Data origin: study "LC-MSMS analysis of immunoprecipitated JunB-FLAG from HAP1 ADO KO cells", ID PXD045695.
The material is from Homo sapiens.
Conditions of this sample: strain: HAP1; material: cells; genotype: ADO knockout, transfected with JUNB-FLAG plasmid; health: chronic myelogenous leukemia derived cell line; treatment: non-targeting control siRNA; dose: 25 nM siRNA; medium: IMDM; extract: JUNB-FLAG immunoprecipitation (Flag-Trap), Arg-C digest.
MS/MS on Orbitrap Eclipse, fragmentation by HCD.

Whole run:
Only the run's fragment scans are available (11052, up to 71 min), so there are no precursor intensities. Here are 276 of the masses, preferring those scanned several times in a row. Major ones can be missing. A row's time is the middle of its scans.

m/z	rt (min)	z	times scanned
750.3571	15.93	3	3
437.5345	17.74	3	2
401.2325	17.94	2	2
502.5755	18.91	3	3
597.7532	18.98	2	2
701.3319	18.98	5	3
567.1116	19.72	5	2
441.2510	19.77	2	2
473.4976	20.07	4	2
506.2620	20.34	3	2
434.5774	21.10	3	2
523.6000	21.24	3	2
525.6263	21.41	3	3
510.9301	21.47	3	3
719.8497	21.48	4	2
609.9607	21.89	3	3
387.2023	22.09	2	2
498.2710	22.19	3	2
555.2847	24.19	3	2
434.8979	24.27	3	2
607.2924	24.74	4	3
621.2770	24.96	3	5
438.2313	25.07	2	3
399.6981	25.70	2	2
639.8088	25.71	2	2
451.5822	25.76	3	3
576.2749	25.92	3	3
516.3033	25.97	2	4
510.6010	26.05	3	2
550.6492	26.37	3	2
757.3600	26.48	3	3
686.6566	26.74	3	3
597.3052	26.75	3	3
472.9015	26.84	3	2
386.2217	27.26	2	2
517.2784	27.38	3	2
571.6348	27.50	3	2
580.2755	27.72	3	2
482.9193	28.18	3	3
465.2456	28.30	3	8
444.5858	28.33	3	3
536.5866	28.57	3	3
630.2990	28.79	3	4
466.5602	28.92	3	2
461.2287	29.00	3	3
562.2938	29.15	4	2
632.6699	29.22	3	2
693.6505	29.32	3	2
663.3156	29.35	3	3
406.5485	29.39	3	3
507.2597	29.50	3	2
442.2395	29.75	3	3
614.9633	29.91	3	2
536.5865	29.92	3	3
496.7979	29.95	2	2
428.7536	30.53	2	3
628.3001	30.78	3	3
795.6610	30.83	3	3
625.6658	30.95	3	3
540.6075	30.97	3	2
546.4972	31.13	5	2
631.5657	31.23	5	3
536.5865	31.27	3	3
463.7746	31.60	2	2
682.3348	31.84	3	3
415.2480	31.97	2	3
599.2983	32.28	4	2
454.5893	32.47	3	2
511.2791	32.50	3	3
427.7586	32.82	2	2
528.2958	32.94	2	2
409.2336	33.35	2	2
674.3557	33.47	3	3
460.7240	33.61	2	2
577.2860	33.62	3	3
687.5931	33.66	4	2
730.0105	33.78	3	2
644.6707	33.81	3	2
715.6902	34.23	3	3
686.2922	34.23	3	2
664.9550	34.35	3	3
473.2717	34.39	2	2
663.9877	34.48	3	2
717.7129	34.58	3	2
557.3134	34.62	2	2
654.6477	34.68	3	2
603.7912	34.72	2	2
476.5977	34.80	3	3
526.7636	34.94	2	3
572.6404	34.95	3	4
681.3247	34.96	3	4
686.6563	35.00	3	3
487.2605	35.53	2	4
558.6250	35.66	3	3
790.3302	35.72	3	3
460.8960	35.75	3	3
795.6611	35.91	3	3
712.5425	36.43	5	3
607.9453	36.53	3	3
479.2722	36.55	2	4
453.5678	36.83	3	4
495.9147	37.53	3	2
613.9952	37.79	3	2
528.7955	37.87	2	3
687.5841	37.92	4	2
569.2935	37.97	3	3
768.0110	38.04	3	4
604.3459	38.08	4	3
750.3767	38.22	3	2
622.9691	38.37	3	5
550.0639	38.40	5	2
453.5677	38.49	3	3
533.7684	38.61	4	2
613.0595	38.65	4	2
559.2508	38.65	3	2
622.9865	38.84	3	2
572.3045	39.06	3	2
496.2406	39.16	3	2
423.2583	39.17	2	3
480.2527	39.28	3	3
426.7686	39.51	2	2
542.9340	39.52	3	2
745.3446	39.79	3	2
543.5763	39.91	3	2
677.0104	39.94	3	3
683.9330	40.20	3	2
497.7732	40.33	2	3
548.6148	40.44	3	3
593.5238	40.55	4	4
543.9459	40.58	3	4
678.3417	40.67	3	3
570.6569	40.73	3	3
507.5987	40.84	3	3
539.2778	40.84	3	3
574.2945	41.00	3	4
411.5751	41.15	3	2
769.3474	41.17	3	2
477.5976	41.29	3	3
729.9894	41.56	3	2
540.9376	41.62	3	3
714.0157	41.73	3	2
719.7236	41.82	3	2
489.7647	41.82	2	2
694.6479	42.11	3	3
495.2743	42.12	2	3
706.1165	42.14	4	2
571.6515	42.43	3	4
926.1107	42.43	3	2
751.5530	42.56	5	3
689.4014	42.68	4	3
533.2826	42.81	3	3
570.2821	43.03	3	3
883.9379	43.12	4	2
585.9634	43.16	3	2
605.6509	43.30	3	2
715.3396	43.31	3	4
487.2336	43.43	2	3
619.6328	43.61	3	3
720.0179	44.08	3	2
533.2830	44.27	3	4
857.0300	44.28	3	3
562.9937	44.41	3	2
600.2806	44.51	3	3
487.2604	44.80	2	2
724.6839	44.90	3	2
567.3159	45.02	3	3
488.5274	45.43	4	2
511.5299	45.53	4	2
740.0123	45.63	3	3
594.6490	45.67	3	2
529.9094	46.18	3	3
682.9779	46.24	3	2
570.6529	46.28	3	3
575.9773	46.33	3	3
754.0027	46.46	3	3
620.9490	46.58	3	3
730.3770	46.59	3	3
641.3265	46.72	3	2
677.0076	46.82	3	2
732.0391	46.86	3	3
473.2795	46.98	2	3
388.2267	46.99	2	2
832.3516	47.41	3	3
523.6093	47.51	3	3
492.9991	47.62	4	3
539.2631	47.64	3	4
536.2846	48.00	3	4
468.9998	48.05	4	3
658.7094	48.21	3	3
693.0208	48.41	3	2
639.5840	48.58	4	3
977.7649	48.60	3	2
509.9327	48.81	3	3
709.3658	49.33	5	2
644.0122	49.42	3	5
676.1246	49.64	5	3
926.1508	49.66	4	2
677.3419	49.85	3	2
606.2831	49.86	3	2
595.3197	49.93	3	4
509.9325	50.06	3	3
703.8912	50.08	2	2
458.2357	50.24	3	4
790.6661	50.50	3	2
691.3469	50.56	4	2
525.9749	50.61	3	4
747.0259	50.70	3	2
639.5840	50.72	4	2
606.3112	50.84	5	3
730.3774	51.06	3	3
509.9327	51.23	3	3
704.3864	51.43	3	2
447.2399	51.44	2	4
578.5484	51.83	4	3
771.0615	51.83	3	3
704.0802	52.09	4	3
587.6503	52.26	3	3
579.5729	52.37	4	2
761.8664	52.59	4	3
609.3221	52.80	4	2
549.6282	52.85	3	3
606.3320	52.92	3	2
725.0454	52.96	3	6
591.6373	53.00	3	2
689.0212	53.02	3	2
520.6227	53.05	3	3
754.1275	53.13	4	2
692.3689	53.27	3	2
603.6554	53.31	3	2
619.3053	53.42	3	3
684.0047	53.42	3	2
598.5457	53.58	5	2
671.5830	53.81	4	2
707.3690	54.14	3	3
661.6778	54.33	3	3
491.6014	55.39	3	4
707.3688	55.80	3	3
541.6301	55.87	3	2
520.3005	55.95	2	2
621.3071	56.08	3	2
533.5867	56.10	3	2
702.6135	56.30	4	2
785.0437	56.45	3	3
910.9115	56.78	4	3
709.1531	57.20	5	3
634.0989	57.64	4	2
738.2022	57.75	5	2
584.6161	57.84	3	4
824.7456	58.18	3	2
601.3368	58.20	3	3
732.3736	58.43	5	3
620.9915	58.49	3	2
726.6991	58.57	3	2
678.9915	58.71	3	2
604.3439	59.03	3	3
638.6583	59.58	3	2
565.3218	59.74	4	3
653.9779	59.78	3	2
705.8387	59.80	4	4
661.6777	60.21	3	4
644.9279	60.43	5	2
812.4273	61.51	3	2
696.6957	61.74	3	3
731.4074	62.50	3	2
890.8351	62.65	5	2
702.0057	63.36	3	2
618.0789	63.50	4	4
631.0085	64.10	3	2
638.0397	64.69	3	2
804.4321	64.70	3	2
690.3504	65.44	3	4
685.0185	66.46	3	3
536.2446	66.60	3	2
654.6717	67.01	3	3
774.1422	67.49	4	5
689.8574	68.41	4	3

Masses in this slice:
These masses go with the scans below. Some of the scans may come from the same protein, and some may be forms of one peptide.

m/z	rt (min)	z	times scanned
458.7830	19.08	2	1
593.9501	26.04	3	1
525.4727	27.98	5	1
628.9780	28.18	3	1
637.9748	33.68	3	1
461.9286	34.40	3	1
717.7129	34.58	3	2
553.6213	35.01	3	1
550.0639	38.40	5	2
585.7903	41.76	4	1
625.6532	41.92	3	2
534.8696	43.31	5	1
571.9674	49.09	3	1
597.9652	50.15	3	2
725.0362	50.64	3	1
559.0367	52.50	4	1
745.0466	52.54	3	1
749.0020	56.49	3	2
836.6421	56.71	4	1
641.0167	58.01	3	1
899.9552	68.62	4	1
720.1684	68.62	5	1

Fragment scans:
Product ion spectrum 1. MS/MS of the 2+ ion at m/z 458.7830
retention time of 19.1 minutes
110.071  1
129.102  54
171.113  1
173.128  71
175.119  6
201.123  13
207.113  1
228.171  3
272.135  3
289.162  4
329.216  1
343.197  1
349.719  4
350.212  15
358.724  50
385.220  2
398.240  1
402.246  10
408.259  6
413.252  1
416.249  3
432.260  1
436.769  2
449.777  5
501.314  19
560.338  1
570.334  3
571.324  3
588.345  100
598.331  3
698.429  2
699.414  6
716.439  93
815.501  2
Ranking:
1. TVKSVLNR [99%]
Protein: Polypeptide N-acetylgalactosaminyltransferase 16 (GALNT16, Q8N428)
Fragment ions: 173.128 = a2, 175.119 = y1, 201.123 = b2, 228.171 = int(VK), 272.135 = y2-17, 289.162 = y2, 329.216 = b3, 349.719 = y6-18^2+, 350.212 = y6-17^2+, 358.724 = y6^2+, 385.220 = y3-17, 398.240 = b4-18, 402.246 = y3, 408.259 = y7^2+, 416.249 = b4, 449.777 = prec-18^2+, 501.314 = y4, 570.334 = y5-18, 571.324 = y5-17, 588.345 = y5, 698.429 = y6-18, 699.414 = y6-17, 716.439 = y6, 815.501 = y7

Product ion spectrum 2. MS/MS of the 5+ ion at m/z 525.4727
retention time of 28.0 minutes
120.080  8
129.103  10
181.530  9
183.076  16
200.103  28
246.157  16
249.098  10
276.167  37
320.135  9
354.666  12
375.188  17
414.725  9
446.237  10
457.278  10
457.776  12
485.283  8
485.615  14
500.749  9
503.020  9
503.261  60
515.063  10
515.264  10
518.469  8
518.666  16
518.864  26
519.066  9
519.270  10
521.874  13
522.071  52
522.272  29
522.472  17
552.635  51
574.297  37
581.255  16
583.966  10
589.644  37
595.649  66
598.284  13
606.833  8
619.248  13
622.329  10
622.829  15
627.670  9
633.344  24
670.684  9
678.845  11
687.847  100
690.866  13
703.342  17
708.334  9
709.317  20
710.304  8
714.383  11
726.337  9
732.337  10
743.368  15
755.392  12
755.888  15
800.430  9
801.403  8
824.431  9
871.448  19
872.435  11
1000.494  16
Ranking:
1. QHAFNQLESDKLSPDRPIRDTR [90%]
Protein: Polypeptide N-acetylgalactosaminyltransferase 16 (GALNT16, Q8N428)
Fragment ions: 120.080 = imm(F), 249.098 = b2-17, 276.167 = y2, 320.135 = b3-17, 354.666 = b6-18^2+, 457.278 = y7^2+, 485.283 = y12^3+, 485.615 = y12^3+ isotope, 521.874 = prec-18^5+, 522.071 = prec-17^5+, 522.272 = prec-17^5+ isotope, 522.472 = prec-17^5+ 2nd isotope, 552.635 = y14^3+, 581.255 = b5-17, 595.649 = y15^3+, 598.284 = b5, 606.833 = y10^2+, 633.344 = y16^3+, 708.334 = b6-18, 709.317 = b6-17, 726.337 = b6
Probably co-isolated: AQMLREAAEAGAEAR, charge 3, m/z 525.26; its peaks: 200.103 = b2, 246.157 = y2, 446.237 = y4, 503.261 = y5, 574.297 = y6, 703.342 = y7, 871.448 = b8, 1000.494 = b9

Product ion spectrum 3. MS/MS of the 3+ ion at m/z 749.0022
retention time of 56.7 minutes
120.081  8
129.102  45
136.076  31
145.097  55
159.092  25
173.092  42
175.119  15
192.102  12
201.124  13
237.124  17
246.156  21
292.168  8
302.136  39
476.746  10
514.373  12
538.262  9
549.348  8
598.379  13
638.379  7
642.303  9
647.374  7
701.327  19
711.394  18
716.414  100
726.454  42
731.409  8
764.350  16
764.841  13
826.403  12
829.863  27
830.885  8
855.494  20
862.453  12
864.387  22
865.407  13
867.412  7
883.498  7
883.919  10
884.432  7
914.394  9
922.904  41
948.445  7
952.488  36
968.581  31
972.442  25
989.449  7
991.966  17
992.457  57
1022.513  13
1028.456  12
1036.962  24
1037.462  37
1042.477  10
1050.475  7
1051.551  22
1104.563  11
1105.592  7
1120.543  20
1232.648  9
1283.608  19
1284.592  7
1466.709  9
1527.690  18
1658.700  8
Ranking:
1. TAEVWMDEYKQYYYEAR [99%]
Protein: Polypeptide N-acetylgalactosaminyltransferase 16 (GALNT16, Q8N428)
Fragment ions: 136.076 = imm(Y), 145.097 = a2, 159.092 = imm(W), 173.092 = b2, 175.119 = y1, 246.156 = y2, 292.168 = int(YK), 302.136 = b3, 538.262 = y4, 642.303 = y9^2+, 701.327 = y5, 764.350 = y11^2+, 829.863 = y12^2+, 864.387 = y6, 914.394 = y13-17^2+, 922.904 = y13^2+, 972.442 = y14^2+, 992.457 = y7, 1028.456 = y15-17^2+, 1036.962 = y15^2+, 1037.462 = y15^2+ isotope, 1120.543 = y8, 1283.608 = y9, 1527.690 = y11, 1658.700 = y12

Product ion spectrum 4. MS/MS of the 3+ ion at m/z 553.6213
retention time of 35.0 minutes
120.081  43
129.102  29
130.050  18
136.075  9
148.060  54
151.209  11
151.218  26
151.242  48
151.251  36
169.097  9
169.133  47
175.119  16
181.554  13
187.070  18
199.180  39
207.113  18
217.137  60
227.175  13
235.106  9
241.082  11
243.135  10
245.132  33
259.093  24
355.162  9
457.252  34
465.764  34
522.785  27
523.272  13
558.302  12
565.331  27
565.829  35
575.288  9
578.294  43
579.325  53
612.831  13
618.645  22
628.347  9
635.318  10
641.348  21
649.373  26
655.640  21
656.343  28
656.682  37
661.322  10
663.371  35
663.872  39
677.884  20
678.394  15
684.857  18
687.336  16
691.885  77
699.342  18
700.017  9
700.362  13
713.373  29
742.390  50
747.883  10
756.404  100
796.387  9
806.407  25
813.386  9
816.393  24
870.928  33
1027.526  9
Ranking:
1. FIRRIEDNLPAGEE [90%]
Protein: Trafficking protein particle complex subunit 3 (TRAPPC3, O43617)
Fragment ions: 120.081 = imm(F), 130.050 = y1-18, 148.060 = y1, 259.093 = y2-18, 355.162 = int(PAGE), 457.252 = b7-17^2+, 465.764 = b7^2+, 522.785 = b8^2+, 579.325 = b9^2+, 663.371 = b11^2+, 663.872 = b11^2+ isotope, 691.885 = b12^2+, 747.883 = b13-17^2+, 756.404 = b13^2+, 1027.526 = b8-17

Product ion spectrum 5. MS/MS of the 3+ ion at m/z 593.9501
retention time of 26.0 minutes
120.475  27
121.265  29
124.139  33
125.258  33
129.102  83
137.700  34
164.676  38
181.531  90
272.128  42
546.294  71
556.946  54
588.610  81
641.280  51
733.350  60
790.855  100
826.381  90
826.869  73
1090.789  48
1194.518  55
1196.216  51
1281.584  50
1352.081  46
Ranking:
1. KADALSMDNC[Carbamidomethyl]KELER [90%]
Protein: DnaJ homolog subfamily B member 14 (DNAJB14, Q8TBM8)
Fragment ions: 546.294 = y4, 641.280 = y10^2+, 733.350 = y12^2+, 790.855 = y13^2+, 826.381 = y14^2+, 1194.518 = y9

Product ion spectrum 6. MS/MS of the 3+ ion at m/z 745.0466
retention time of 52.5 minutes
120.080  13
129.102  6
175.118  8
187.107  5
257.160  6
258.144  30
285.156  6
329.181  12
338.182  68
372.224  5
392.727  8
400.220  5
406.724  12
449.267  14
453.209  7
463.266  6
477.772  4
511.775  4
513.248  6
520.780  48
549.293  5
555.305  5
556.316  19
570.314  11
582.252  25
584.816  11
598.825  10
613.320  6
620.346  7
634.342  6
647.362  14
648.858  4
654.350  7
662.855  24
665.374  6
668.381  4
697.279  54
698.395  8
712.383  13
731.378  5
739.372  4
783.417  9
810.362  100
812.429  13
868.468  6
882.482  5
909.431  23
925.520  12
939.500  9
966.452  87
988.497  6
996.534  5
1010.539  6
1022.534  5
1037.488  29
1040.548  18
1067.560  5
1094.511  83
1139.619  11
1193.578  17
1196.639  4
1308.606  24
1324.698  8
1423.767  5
Ranking:
1. SGLAAKHFIDVGAGVIDEDYR [99%]
Protein: Deoxyuridine 5'-triphosphate nucleotidohydrolase, mitochondrial (DUT, P33316)
Fragment ions: 120.080 = imm(F), 175.118 = y1, 258.144 = b3, 285.156 = int(VGAG), 329.181 = b4, 338.182 = y2, 372.224 = a5, 400.220 = b5, 406.724 = b8^2+, 453.209 = y3, 463.266 = b9^2+, 511.775 = b10-18^2+, 513.248 = int(HFID), 520.780 = b10^2+, 570.314 = b11^2+, 582.252 = y4, 598.825 = b12^2+, 634.342 = b13^2+, 647.362 = b7-18, 662.855 = b14^2+, 665.374 = b7, 697.279 = y5, 712.383 = b15^2+, 739.372 = prec-17^3+, 810.362 = y6, 909.431 = y7, 925.520 = b9, 966.452 = y8, 988.497 = y18^2+, 1022.534 = b10-18, 1037.488 = y9, 1040.548 = b10, 1094.511 = y10, 1139.619 = b11, 1193.578 = y11, 1196.639 = b12, 1308.606 = y12, 1324.698 = b14, 1423.767 = b15

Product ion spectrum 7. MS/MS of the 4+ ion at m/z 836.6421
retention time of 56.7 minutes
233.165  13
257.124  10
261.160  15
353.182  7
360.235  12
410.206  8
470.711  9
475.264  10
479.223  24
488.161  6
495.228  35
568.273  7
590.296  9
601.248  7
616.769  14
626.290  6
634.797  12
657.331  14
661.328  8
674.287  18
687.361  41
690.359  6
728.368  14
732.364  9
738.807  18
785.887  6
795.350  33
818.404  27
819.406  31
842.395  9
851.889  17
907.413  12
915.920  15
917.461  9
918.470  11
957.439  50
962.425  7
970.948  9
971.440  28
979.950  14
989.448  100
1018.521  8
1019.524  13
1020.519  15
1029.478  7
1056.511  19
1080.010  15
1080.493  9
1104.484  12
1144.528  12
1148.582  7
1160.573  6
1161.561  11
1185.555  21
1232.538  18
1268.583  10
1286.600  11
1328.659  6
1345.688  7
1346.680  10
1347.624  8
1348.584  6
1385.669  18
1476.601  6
Ranking:
1. LRDSANANDVETVQQLLEDGADPC[Carbamidomethyl]AADDKGR [99%]
Protein: Ankyrin repeat domain-containing protein 54 (ANKRD54, Q6NXT1)
Fragment ions: 257.124 = int(QQ), 360.235 = y3, 470.711 = b9-17^2+, 475.264 = y4, 479.223 = b9^2+, 495.228 = y9^2+, 590.296 = y5, 616.769 = y12^2+, 634.797 = b12-18^2+, 657.331 = b6, 661.328 = y6, 674.287 = y13^2+, 728.368 = b7, 732.364 = y7, 738.807 = y14^2+, 795.350 = y15^2+, 851.889 = y16^2+, 907.413 = y17-17^2+, 915.920 = y17^2+, 957.439 = b9, 970.948 = y18-18^2+, 971.440 = y9-18, 979.950 = y18^2+, 989.448 = y9, 1029.478 = y19^2+, 1056.511 = b10, 1080.010 = y20^2+, 1104.484 = y10, 1144.528 = y21^2+, 1185.555 = b11, 1232.538 = y12, 1268.583 = b12-18, 1286.600 = b12, 1385.669 = b13, 1476.601 = y14

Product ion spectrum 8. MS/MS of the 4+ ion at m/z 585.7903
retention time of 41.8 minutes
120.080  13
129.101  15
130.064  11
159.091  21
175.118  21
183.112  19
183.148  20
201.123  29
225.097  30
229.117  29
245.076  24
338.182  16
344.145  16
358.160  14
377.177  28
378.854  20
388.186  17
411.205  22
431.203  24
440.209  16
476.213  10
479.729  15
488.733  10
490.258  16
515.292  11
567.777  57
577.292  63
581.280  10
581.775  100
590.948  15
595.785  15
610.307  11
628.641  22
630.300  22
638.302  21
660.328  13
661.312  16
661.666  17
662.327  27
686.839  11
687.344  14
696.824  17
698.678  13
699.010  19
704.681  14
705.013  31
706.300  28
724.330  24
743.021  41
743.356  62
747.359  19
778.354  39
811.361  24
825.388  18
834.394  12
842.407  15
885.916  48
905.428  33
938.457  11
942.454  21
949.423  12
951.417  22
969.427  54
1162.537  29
Ranking:
1. LDEVISKYAMLQDKSEEGER [99%]
Protein: Death domain-associated protein 6 (DAXX, Q9UER7)
Fragment ions: 175.118 = y1, 201.123 = a2, 229.117 = b2, 344.145 = int(DEV), 358.160 = b3, 590.948 = y15^3+, 595.785 = y10^2+, 628.641 = y16^3+, 661.312 = y11^2+, 661.666 = y17^3+, 696.824 = y12^2+, 704.681 = y18^3+, 705.013 = y18^3+ isotope, 706.300 = y6, 743.021 = y19^3+, 743.356 = y19^3+ isotope, 778.354 = y13^2+, 834.394 = y7, 842.407 = y14^2+, 885.916 = y15^2+, 942.454 = y16^2+, 949.423 = y8
Probably co-isolated: SHLYHPGSPWPIGTSM[Oxidation]SLSDR, charge 4, m/z 586.03; its peaks: 225.097 = b2, 338.182 = b3, 377.177 = y3, 490.258 = y4, 577.292 = y5, 638.302 = b5, 724.330 = y6, 811.361 = y7, 969.427 = y9, 1162.537 = b10

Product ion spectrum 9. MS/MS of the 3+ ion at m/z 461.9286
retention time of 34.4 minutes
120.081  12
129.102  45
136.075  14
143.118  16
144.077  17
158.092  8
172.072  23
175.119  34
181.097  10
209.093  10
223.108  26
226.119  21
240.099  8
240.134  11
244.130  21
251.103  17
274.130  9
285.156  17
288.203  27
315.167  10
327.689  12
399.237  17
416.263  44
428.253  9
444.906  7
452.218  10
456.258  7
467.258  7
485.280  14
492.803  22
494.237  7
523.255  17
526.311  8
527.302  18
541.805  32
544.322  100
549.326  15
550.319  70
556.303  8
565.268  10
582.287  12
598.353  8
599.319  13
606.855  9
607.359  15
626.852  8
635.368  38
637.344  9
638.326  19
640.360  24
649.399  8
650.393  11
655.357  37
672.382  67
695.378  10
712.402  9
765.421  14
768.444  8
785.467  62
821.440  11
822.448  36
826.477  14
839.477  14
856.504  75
Ranking:
1. NGLDKALQQQLR [99%]
Protein: tRNA-dihydrouridine(47) synthase [NAD(P)(+)]-like (DUS3L, Q96G46)
Fragment ions: 144.077 = a2, 158.092 = y1-17, 172.072 = b2, 175.119 = y1, 244.130 = int(DK), 285.156 = b3, 288.203 = y2, 315.167 = int(DKA), 399.237 = y3-17, 416.263 = y3, 428.253 = int(LDKA), 456.258 = prec-17^3+, 492.803 = y8^2+, 526.311 = y4-18, 527.302 = y4-17, 541.805 = y9-17^2+, 544.322 = y4, 550.319 = y9^2+, 582.287 = b6-17, 599.319 = b6, 606.855 = y10^2+, 626.852 = y11-17^2+, 635.368 = y11^2+, 655.357 = y5-17, 672.382 = y5, 695.378 = b7-17, 712.402 = b7, 768.444 = y6-17, 785.467 = y6, 822.448 = b8-18, 839.477 = y7-17, 856.504 = y7

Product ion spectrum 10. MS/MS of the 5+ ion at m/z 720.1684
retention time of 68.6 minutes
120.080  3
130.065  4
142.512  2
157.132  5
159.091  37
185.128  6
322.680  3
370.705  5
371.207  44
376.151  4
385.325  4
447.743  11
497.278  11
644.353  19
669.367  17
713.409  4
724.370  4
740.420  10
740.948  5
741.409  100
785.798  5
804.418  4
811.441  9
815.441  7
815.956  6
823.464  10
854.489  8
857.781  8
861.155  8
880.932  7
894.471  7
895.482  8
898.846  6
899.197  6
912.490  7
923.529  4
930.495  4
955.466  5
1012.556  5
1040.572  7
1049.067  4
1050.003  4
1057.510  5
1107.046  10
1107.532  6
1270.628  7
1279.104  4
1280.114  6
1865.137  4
Ranking:
1. VRGADVAAATVLTFLDSHC[Carbamidomethyl]EVNTEWLPPMLQR [90%]
Protein: Polypeptide N-acetylgalactosaminyltransferase 16 (GALNT16, Q8N428)
Fragment ions: 120.080 = b2-17^2+, 159.091 = imm(W), 322.680 = y5^2+, 370.705 = b8^2+, 371.207 = y6^2+, 447.743 = b10-18^2+, 497.278 = b11-18^2+, 644.353 = y5, 669.367 = b7, 741.409 = y6, 811.441 = b9, 854.489 = y7, 894.471 = b10-18, 895.482 = b10-18 isotope, 912.490 = b10, 955.466 = y15^2+, 1040.572 = y8, 1057.510 = b20^2+, 1107.046 = b21^2+, 1279.104 = b24^2+

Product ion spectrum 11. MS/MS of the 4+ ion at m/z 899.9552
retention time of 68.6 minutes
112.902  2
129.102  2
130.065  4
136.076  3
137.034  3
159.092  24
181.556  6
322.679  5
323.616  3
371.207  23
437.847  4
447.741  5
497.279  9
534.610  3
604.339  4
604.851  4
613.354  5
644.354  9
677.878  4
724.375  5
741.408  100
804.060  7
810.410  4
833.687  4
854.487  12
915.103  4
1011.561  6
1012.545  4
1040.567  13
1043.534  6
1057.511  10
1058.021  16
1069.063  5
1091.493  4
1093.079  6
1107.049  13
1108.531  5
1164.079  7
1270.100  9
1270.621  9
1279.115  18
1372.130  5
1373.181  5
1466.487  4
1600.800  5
Same neutral mass as scan 10, in a different charge state and at about the same time. Recurring here: scan 10's b21^2+, b24^2+, y5, y5^2+, y6, y6^2+, y7 and y8.
Ranking:
1. VRGADVAAATVLTFLDSHC[Carbamidomethyl]EVNTEWLPPMLQR [90%]
Protein: Polypeptide N-acetylgalactosaminyltransferase 16 (GALNT16, Q8N428)
Fragment ions: 159.092 = imm(W), 322.679 = y5^2+, 371.207 = y6^2+, 447.741 = b10-18^2+, 497.279 = b11-18^2+, 604.339 = b13-18^2+, 613.354 = b13^2+, 644.354 = y5, 677.878 = b14-18^2+, 724.375 = y6-17, 741.408 = y6, 854.487 = y7, 915.103 = b25^3+, 1011.561 = b11, 1040.567 = y8, 1057.511 = b20^2+, 1058.021 = b20^2+ isotope, 1107.049 = b21^2+, 1164.079 = b22^2+, 1270.100 = b24-18^2+, 1270.621 = b24-17^2+, 1279.115 = b24^2+

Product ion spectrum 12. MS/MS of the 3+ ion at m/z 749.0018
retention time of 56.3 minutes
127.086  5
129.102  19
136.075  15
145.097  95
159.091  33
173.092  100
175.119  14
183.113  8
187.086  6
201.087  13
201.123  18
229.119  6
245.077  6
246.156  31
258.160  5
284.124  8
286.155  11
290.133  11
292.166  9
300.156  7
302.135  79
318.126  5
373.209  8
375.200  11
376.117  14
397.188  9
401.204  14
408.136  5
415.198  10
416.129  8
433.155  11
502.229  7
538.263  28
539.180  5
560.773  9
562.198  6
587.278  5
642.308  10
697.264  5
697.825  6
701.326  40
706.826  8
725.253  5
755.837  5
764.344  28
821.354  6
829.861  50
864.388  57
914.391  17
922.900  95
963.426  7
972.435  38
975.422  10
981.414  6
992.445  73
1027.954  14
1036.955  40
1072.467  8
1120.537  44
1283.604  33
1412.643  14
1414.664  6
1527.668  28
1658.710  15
Same precursor as scan 3 and at about the same time. Shared peaks include that scan's y9^2+, y11, y11^2+, y12, y12^2+, y13^2+, y14^2+ and y15^2+.
Ranking:
1. TAEVWMDEYKQYYYEAR [99%]
Protein: Polypeptide N-acetylgalactosaminyltransferase 16 (GALNT16, Q8N428)
Fragment ions: 136.075 = imm(Y), 145.097 = a2, 159.091 = imm(W), 173.092 = b2, 175.119 = y1, 201.087 = int(AE), 201.123 = int(EV-28), 229.119 = int(EV), 245.077 = int(DE), 246.156 = y2, 258.160 = int(VW-28), 284.124 = b3-18, 286.155 = int(VW), 290.133 = int(WM-28), 292.166 = int(YK), 300.156 = int(AEV), 302.135 = b3, 318.126 = int(WM), 373.209 = a4, 375.200 = y3, 376.117 = int(MDE), 397.188 = int(EVW-18), 401.204 = b4, 408.136 = int(DEY), 415.198 = int(EVW), 433.155 = int(WMD), 538.263 = y4, 539.180 = int(MDEY), 560.773 = y8^2+, 562.198 = int(WMDE), 587.278 = b5, 642.308 = y9^2+, 697.825 = y10-18^2+, 701.326 = y5, 706.826 = y10^2+, 755.837 = y11-17^2+, 764.344 = y11^2+, 821.354 = y12-17^2+, 829.861 = y12^2+, 864.388 = y6, 914.391 = y13-17^2+, 922.900 = y13^2+, 963.426 = y14-18^2+, 972.435 = y14^2+, 975.422 = y7-17, 992.445 = y7, 1027.954 = y15-18^2+, 1036.955 = y15^2+, 1072.467 = y16^2+, 1120.537 = y8, 1283.604 = y9, 1412.643 = y10, 1527.668 = y11, 1658.710 = y12

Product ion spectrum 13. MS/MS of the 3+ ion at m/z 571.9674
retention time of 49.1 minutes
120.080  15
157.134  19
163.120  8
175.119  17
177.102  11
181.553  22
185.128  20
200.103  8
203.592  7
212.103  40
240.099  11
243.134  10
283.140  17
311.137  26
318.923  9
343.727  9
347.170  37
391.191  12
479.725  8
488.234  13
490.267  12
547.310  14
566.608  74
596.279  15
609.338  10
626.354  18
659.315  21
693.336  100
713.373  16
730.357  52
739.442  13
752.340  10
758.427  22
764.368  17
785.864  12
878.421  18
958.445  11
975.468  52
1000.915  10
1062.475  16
Ranking:
1. ALLEAGALPNAPNSYGR [99%]
Protein: Cyclin-dependent kinase inhibitor 2A (CDKN2A, P42771)
Fragment ions: 157.134 = a2, 175.119 = y1, 185.128 = b2, 200.103 = int(AGA), 212.103 = int(PN), 243.134 = int(LE), 283.140 = int(PNA), 347.170 = y6^2+, 479.725 = y9-17^2+, 488.234 = y9^2+, 596.279 = y5, 626.354 = b7, 693.336 = y6, 739.442 = b8, 764.368 = y7, 878.421 = y8, 958.445 = y9-17, 975.468 = y9

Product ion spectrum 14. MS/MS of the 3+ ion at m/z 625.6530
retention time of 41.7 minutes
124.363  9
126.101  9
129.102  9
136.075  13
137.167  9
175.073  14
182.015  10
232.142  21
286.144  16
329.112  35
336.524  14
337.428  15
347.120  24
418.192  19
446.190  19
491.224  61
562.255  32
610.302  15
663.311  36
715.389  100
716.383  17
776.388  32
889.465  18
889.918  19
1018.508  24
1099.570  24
Ranking:
1. DSSGVPVSKELLTAGSDGR [99%]
Protein: NOP protein chaperone 1 (NOPCHAP1, Q8N5I9)
Fragment ions: 175.073 = a2, 232.142 = y2, 329.112 = b4-18, 347.120 = b4, 418.192 = a5, 446.190 = b5, 491.224 = y5, 562.255 = y6, 663.311 = y7, 715.389 = y14^2+, 776.388 = y8, 889.465 = y9, 1018.508 = y10, 1099.570 = b11

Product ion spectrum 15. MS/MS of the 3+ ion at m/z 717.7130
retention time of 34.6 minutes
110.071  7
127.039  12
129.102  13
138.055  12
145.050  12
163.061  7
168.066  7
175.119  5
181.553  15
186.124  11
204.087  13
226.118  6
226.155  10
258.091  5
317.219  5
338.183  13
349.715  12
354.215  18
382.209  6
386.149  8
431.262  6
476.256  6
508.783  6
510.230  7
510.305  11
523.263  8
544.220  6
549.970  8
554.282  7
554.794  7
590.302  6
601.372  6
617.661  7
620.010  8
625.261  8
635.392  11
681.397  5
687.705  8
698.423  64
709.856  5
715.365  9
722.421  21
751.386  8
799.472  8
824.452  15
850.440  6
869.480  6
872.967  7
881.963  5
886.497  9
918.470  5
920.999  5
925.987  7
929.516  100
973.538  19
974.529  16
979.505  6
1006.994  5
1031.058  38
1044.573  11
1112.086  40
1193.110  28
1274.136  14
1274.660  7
Ranking:
1. PKQPLASPC[Carbamidomethyl]QASSTPGLNKGL [90%]
Fragment ions: 226.155 = b2, 317.219 = y3, 349.715 = y7^2+, 354.215 = b3, 382.209 = int(PGLN), 386.149 = int(PC[Carbamidomethyl]Q), 431.262 = y4, 510.305 = int(PGLNK), 544.220 = int(PC[Carbamidomethyl]QAS), 554.282 = b10^2+, 601.372 = y6, 635.392 = b6, 681.397 = y7-17, 698.423 = y7, 715.365 = y14^2+, 722.421 = b7, 799.472 = y8, 869.480 = y9-17, 886.497 = y9, 973.538 = y10, 979.505 = b9, 1044.573 = y11

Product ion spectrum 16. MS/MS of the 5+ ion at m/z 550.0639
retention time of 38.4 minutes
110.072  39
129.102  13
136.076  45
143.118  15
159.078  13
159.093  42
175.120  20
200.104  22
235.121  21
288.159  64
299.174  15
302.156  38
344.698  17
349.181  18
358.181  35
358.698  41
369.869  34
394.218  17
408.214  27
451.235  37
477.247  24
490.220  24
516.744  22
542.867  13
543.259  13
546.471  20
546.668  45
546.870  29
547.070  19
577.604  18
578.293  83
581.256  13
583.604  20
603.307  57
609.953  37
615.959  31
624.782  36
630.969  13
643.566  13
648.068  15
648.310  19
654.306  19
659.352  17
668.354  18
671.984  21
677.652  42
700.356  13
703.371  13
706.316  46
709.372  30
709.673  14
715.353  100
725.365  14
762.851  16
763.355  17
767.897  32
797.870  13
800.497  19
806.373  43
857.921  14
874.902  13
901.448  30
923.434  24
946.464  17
Ranking:
1. GTHHGLLANPHSIYSEMWHTQSSR [99%]
Protein: Iron-sulfur clusters transporter ABCB7, mitochondrial (ABCB7, O75027)
Fragment ions: 110.072 = imm(H), 136.076 = imm(Y), 159.078 = b2, 159.093 = imm(W), 175.120 = y1, 235.121 = int(PH), 299.174 = int(LAN), 302.156 = b6^2+, 349.181 = y3, 358.181 = y6^2+, 358.698 = b7^2+, 394.218 = b8^2+, 408.214 = b12^3+, 451.235 = b9^2+, 477.247 = y4, 490.220 = b5, 516.744 = y8^2+, 546.471 = prec-18^5+, 546.668 = prec-17^5+, 546.870 = prec-17^5+ isotope, 547.070 = prec-17^5+ 2nd isotope, 578.293 = y5, 581.256 = y9^2+, 583.604 = y14^3+, 603.307 = b6, 615.959 = b17^3+, 624.782 = y10^2+, 659.352 = b13-18^2+, 668.354 = b13^2+, 677.652 = y17^3+, 706.316 = y11^2+, 715.353 = y6, 762.851 = y12^2+, 763.355 = y12^2+ isotope, 797.870 = y13-17^2+, 806.373 = y13^2+, 857.921 = b16^2+, 874.902 = y14^2+, 901.448 = y7, 923.434 = b17^2+

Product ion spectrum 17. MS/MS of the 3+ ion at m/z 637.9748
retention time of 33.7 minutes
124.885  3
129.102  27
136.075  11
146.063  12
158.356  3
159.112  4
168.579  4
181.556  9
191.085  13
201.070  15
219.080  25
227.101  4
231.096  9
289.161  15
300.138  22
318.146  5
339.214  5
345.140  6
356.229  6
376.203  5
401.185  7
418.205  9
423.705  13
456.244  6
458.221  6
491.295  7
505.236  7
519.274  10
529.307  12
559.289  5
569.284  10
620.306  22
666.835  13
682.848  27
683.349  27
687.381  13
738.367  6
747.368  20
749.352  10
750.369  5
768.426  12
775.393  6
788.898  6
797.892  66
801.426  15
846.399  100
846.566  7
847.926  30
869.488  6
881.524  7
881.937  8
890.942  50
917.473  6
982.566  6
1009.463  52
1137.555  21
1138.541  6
Ranking:
1. MSVTEGGIKYPETTEGGR [99%]
Protein: DNA-directed RNA polymerase II subunit RPB1 (POLR2A, P24928)
Fragment ions: 136.075 = imm(Y), 191.085 = a2, 201.070 = b2-18, 219.080 = b2, 227.101 = int(PE), 231.096 = int(TE), 289.161 = y3, 300.138 = b3-18, 318.146 = b3, 345.140 = int(TEGG), 356.229 = int(GGIK), 401.185 = b4-18, 418.205 = y4, 423.705 = y8^2+, 505.236 = y9^2+, 569.284 = y10^2+, 620.306 = y6, 682.848 = y13^2+, 683.349 = y13^2+ isotope, 738.367 = y14-18^2+, 747.368 = y14^2+, 749.352 = y7, 788.898 = y15-18^2+, 797.892 = y15^2+, 846.399 = y8, 881.937 = y17-18^2+, 890.942 = y17^2+, 1009.463 = y9, 1137.555 = y10

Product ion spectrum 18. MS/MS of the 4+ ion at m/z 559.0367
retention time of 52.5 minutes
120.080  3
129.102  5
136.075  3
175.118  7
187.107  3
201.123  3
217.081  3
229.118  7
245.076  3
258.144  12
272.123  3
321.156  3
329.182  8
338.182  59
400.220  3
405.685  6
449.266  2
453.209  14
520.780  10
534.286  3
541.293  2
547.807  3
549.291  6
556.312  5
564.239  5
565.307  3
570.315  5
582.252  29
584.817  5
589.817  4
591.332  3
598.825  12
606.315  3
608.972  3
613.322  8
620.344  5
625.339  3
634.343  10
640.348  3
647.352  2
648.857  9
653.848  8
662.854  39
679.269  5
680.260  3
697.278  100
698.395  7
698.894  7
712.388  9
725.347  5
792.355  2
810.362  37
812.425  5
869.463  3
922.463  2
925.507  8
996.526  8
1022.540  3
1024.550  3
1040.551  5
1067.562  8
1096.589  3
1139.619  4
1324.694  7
Same neutral mass as scan 6, in a different charge state and at about the same time. Recurring here: that scan's b14^2+, b15^2+, y1, y2, y3, y4, y5 and y6.
Ranking:
1. SGLAAKHFIDVGAGVIDEDYR [99%]
Protein: Deoxyuridine 5'-triphosphate nucleotidohydrolase, mitochondrial (DUT, P33316)
Fragment ions: 120.080 = imm(F), 136.075 = imm(Y), 175.118 = y1, 201.123 = int(ID-28), 217.081 = int(DE-28), 229.118 = int(ID), 245.076 = int(DE), 258.144 = b3, 272.123 = int(DVG), 321.156 = y2-17, 329.182 = b4, 338.182 = y2, 400.220 = b5, 405.685 = y6^2+, 453.209 = y3, 520.780 = b10^2+, 564.239 = y4-18, 570.315 = b11^2+, 582.252 = y4, 589.817 = b12-18^2+, 598.825 = b12^2+, 625.339 = b13-18^2+, 634.343 = b13^2+, 653.848 = b14-18^2+, 662.854 = b14^2+, 679.269 = y5-18, 697.278 = y5, 712.388 = b15^2+, 792.355 = y6-18, 810.362 = y6, 1022.540 = b10-18, 1040.551 = b10, 1139.619 = b11, 1324.694 = b14

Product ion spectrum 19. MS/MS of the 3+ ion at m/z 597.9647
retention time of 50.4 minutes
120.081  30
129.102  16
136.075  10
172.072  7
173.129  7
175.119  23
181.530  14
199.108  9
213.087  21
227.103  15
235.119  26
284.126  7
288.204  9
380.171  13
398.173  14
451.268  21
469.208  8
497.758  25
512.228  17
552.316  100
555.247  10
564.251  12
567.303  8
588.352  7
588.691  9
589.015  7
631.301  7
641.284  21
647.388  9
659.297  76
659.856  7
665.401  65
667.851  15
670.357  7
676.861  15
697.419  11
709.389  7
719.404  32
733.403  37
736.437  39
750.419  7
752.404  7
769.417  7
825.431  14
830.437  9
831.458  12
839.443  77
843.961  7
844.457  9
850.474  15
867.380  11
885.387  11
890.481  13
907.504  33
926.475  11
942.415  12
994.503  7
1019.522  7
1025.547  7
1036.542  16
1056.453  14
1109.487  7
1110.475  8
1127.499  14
Ranking:
1. HPYNFPEGNALTYIR [99%]
Protein: Polypeptide N-acetylgalactosaminyltransferase 16 (GALNT16, Q8N428)
Fragment ions: 120.081 = imm(F), 136.075 = imm(Y), 172.072 = int(GN), 175.119 = y1, 199.108 = int(PE-28), 227.103 = int(PE), 235.119 = b2, 284.126 = int(PEG), 288.204 = y2, 380.171 = b3-18, 451.268 = y3, 469.208 = int(PEGNA), 512.228 = b4, 552.316 = y4, 555.247 = b10-18^2+, 564.251 = b10^2+, 567.303 = y10^2+, 631.301 = a5, 641.284 = b5-18, 647.388 = y5-18, 659.297 = b5, 665.401 = y5, 719.404 = y6-17, 736.437 = y6, 850.474 = y7, 867.380 = b7-18, 885.387 = b7, 890.481 = y8-17, 907.504 = y8, 942.415 = b8, 1019.522 = y9-17, 1036.542 = y9, 1056.453 = b9, 1109.487 = b10-18, 1110.475 = b10-17, 1127.499 = b10

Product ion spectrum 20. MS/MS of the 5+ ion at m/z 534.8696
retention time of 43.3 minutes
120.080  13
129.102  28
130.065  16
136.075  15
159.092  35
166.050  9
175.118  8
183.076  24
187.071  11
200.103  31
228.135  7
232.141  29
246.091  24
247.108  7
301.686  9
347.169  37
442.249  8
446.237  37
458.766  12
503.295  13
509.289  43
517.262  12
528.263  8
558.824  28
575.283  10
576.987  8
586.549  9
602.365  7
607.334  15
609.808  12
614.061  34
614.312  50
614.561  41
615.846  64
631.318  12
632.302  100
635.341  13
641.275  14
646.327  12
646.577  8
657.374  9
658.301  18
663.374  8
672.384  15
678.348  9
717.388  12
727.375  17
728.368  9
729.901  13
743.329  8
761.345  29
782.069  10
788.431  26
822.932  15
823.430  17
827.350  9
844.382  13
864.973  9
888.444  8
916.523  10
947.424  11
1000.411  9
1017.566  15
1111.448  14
Ranking:
1. AQQYFEKMDADINVTKADVEKAR [99%]
Protein: Formin-binding protein 1 (FNBP1, Q96RU3)
Fragment ions: 120.080 = imm(F), 136.075 = imm(Y), 175.118 = y1, 183.076 = b2-17, 200.103 = b2, 301.686 = y5^2+, 458.766 = y8^2+, 503.295 = y4, 509.289 = y9^2+, 558.824 = y10^2+, 602.365 = y5, 607.334 = y11-17^2+, 615.846 = y11^2+, 635.341 = y17^3+, 663.374 = y12-18^2+, 672.384 = y12^2+, 678.348 = y18^3+, 717.388 = y6, 727.375 = y19^3+, 729.901 = y13^2+, 788.431 = y7, 822.932 = y15^2+, 823.430 = y15^2+ isotope, 888.444 = y16^2+, 916.523 = y8, 1017.566 = y9

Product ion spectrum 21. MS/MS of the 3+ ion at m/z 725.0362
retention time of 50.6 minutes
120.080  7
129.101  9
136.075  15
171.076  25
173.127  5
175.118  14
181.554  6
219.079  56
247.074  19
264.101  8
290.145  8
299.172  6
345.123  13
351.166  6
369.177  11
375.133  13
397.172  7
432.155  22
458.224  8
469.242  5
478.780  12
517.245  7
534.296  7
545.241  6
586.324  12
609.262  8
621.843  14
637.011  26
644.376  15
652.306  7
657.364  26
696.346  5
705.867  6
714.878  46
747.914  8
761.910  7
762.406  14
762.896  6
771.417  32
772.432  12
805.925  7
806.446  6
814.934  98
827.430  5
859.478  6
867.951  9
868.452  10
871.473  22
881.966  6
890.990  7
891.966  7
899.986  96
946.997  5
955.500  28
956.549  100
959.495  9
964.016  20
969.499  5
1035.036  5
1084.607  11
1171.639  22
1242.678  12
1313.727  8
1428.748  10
Ranking:
1. DMQGLSLDAASQPSKGGLLER [99%]
Protein: Multivesicular body subunit 12A (MVB12A, Q96EY5)
Fragment ions: 175.118 = y1, 219.079 = a2, 247.074 = b2, 299.172 = int(QGL), 375.133 = b3, 432.155 = b4, 478.780 = y9^2+, 517.245 = a5, 534.296 = y10-17^2+, 545.241 = b5, 586.324 = y11^2+, 621.843 = y12^2+, 644.376 = y6, 657.364 = y13^2+, 705.867 = y14-18^2+, 714.878 = y14^2+, 762.406 = y15-18^2+, 762.896 = y15-17^2+, 771.417 = y15^2+, 805.925 = y16-18^2+, 814.934 = y16^2+, 871.473 = y17^2+, 890.990 = y18-18^2+, 899.986 = y18^2+, 955.500 = y19-17^2+, 956.549 = y9, 964.016 = y19^2+, 1084.607 = y10, 1171.639 = y11, 1242.678 = y12, 1313.727 = y13, 1428.748 = y14

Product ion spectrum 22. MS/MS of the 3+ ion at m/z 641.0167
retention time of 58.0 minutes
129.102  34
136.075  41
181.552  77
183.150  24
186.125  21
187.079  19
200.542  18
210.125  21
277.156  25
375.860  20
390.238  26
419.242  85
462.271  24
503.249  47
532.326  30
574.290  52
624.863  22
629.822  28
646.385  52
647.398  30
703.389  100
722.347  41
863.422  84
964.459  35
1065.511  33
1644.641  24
Ranking:
1. GKLYLAPLTTC[Carbamidomethyl]GNLPFR [99%]
Protein: tRNA-dihydrouridine(47) synthase [NAD(P)(+)]-like (DUS3L, Q96G46)
Fragment ions: 136.075 = imm(Y), 186.125 = b2, 210.125 = y3^2+, 277.156 = int(LY), 390.238 = int(LYL), 419.242 = y3, 462.271 = b4, 532.326 = y4, 629.822 = b12-17^2+, 646.385 = b6, 703.389 = y6, 863.422 = y7, 964.459 = y8, 1065.511 = y9

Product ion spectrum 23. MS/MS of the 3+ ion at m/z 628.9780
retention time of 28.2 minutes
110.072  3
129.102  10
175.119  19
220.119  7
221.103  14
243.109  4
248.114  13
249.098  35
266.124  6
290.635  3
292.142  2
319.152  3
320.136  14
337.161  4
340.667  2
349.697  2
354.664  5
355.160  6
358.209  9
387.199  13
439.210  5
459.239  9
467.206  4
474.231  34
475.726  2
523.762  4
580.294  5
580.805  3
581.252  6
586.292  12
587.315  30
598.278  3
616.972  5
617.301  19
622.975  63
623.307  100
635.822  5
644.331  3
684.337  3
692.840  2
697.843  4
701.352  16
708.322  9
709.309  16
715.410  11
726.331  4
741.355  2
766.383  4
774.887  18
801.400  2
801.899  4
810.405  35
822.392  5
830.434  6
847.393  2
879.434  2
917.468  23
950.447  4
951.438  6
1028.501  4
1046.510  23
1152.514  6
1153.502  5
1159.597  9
Ranking:
1. QHAFNQLESDKLSPDR [99%]
Protein: Polypeptide N-acetylgalactosaminyltransferase 16 (GALNT16, Q8N428)
Fragment ions: 110.072 = imm(H), 175.119 = y1, 243.109 = int(NQ), 248.114 = b2-18, 249.098 = b2-17, 266.124 = b2, 290.635 = b5-18^2+, 319.152 = b3-18, 320.136 = b3-17, 337.161 = b3, 349.697 = y6-17^2+, 354.664 = b6-18^2+, 355.160 = b6-17^2+, 358.209 = y6^2+, 387.199 = y3, 459.239 = y8^2+, 467.206 = b4-17, 474.231 = y4, 475.726 = b8-18^2+, 523.762 = y9^2+, 581.252 = b5-17, 586.292 = y15^3+, 587.315 = y5, 598.278 = b5, 622.975 = prec-18^3+, 623.307 = prec-17^3+, 635.822 = y11-17^2+, 644.331 = y11^2+, 692.840 = y12-17^2+, 697.843 = b12-17^2+, 701.352 = y12^2+, 708.322 = b6-18, 709.309 = b6-17, 715.410 = y6, 726.331 = b6, 741.355 = b13-17^2+, 774.887 = y13^2+, 801.400 = y14-18^2+, 801.899 = y14-17^2+, 810.405 = y14^2+, 822.392 = b7-17, 830.434 = y7, 847.393 = b15-17^2+, 917.468 = y8, 950.447 = b8-18, 951.438 = b8-17, 1028.501 = y9-18, 1046.510 = y9, 1152.514 = b10-18, 1153.502 = b10-17, 1159.597 = y10

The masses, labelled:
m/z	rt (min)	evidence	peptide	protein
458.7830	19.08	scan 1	TVKSVLNR	GALNT16
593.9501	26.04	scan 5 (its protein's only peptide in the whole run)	KADALSMDNC[Carbamidomethyl]KELER	DNAJB14 (rests on one peptide)
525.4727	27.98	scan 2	QHAFNQLESDKLSPDRPIRDTR	GALNT16
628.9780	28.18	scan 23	QHAFNQLESDKLSPDR	GALNT16
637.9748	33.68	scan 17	MSVTEGGIKYPETTEGGR	POLR2A
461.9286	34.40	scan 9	NGLDKALQQQLR	DUS3L
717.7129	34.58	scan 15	PKQPLASPC[Carbamidomethyl]QASSTPGLNKGL	-
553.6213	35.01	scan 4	FIRRIEDNLPAGEE	TRAPPC3
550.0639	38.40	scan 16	GTHHGLLANPHSIYSEMWHTQSSR	ABCB7
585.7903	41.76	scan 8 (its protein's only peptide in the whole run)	LDEVISKYAMLQDKSEEGER	DAXX (rests on one peptide)
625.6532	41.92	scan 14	DSSGVPVSKELLTAGSDGR	NOPCHAP1
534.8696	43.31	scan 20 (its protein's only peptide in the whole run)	AQQYFEKMDADINVTKADVEKAR	FNBP1 (rests on one peptide)
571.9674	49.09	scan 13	ALLEAGALPNAPNSYGR	CDKN2A
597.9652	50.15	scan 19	HPYNFPEGNALTYIR	GALNT16
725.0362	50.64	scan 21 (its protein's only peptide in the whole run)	DMQGLSLDAASQPSKGGLLER	MVB12A (rests on one peptide)
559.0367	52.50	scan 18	SGLAAKHFIDVGAGVIDEDYR	DUT
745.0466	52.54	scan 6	SGLAAKHFIDVGAGVIDEDYR	DUT
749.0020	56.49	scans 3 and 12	TAEVWMDEYKQYYYEAR	GALNT16
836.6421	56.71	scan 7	LRDSANANDVETVQQLLEDGADPC[Carbamidomethyl]AADDKGR	ANKRD54
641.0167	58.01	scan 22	GKLYLAPLTTC[Carbamidomethyl]GNLPFR	DUS3L
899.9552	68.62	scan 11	VRGADVAAATVLTFLDSHC[Carbamidomethyl]EVNTEWLPPMLQR	GALNT16
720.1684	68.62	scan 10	VRGADVAAATVLTFLDSHC[Carbamidomethyl]EVNTEWLPPMLQR	GALNT16

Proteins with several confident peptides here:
- Scans 1, 2, 3, 10, 11, 12, 19 and 23: 6 peptides of Polypeptide N-acetylgalactosaminyltransferase 16 (GALNT16, Q8N428). These scans cover residues 88-109, 142-149, 196-227, 351-365 and 370-386 of its 558 residues.
- Scans 9 and 22: 2 peptides of tRNA-dihydrouridine(47) synthase [NAD(P)(+)]-like (DUS3L, Q96G46). These scans cover residues 208-219 and 305-321 of its 650 residues.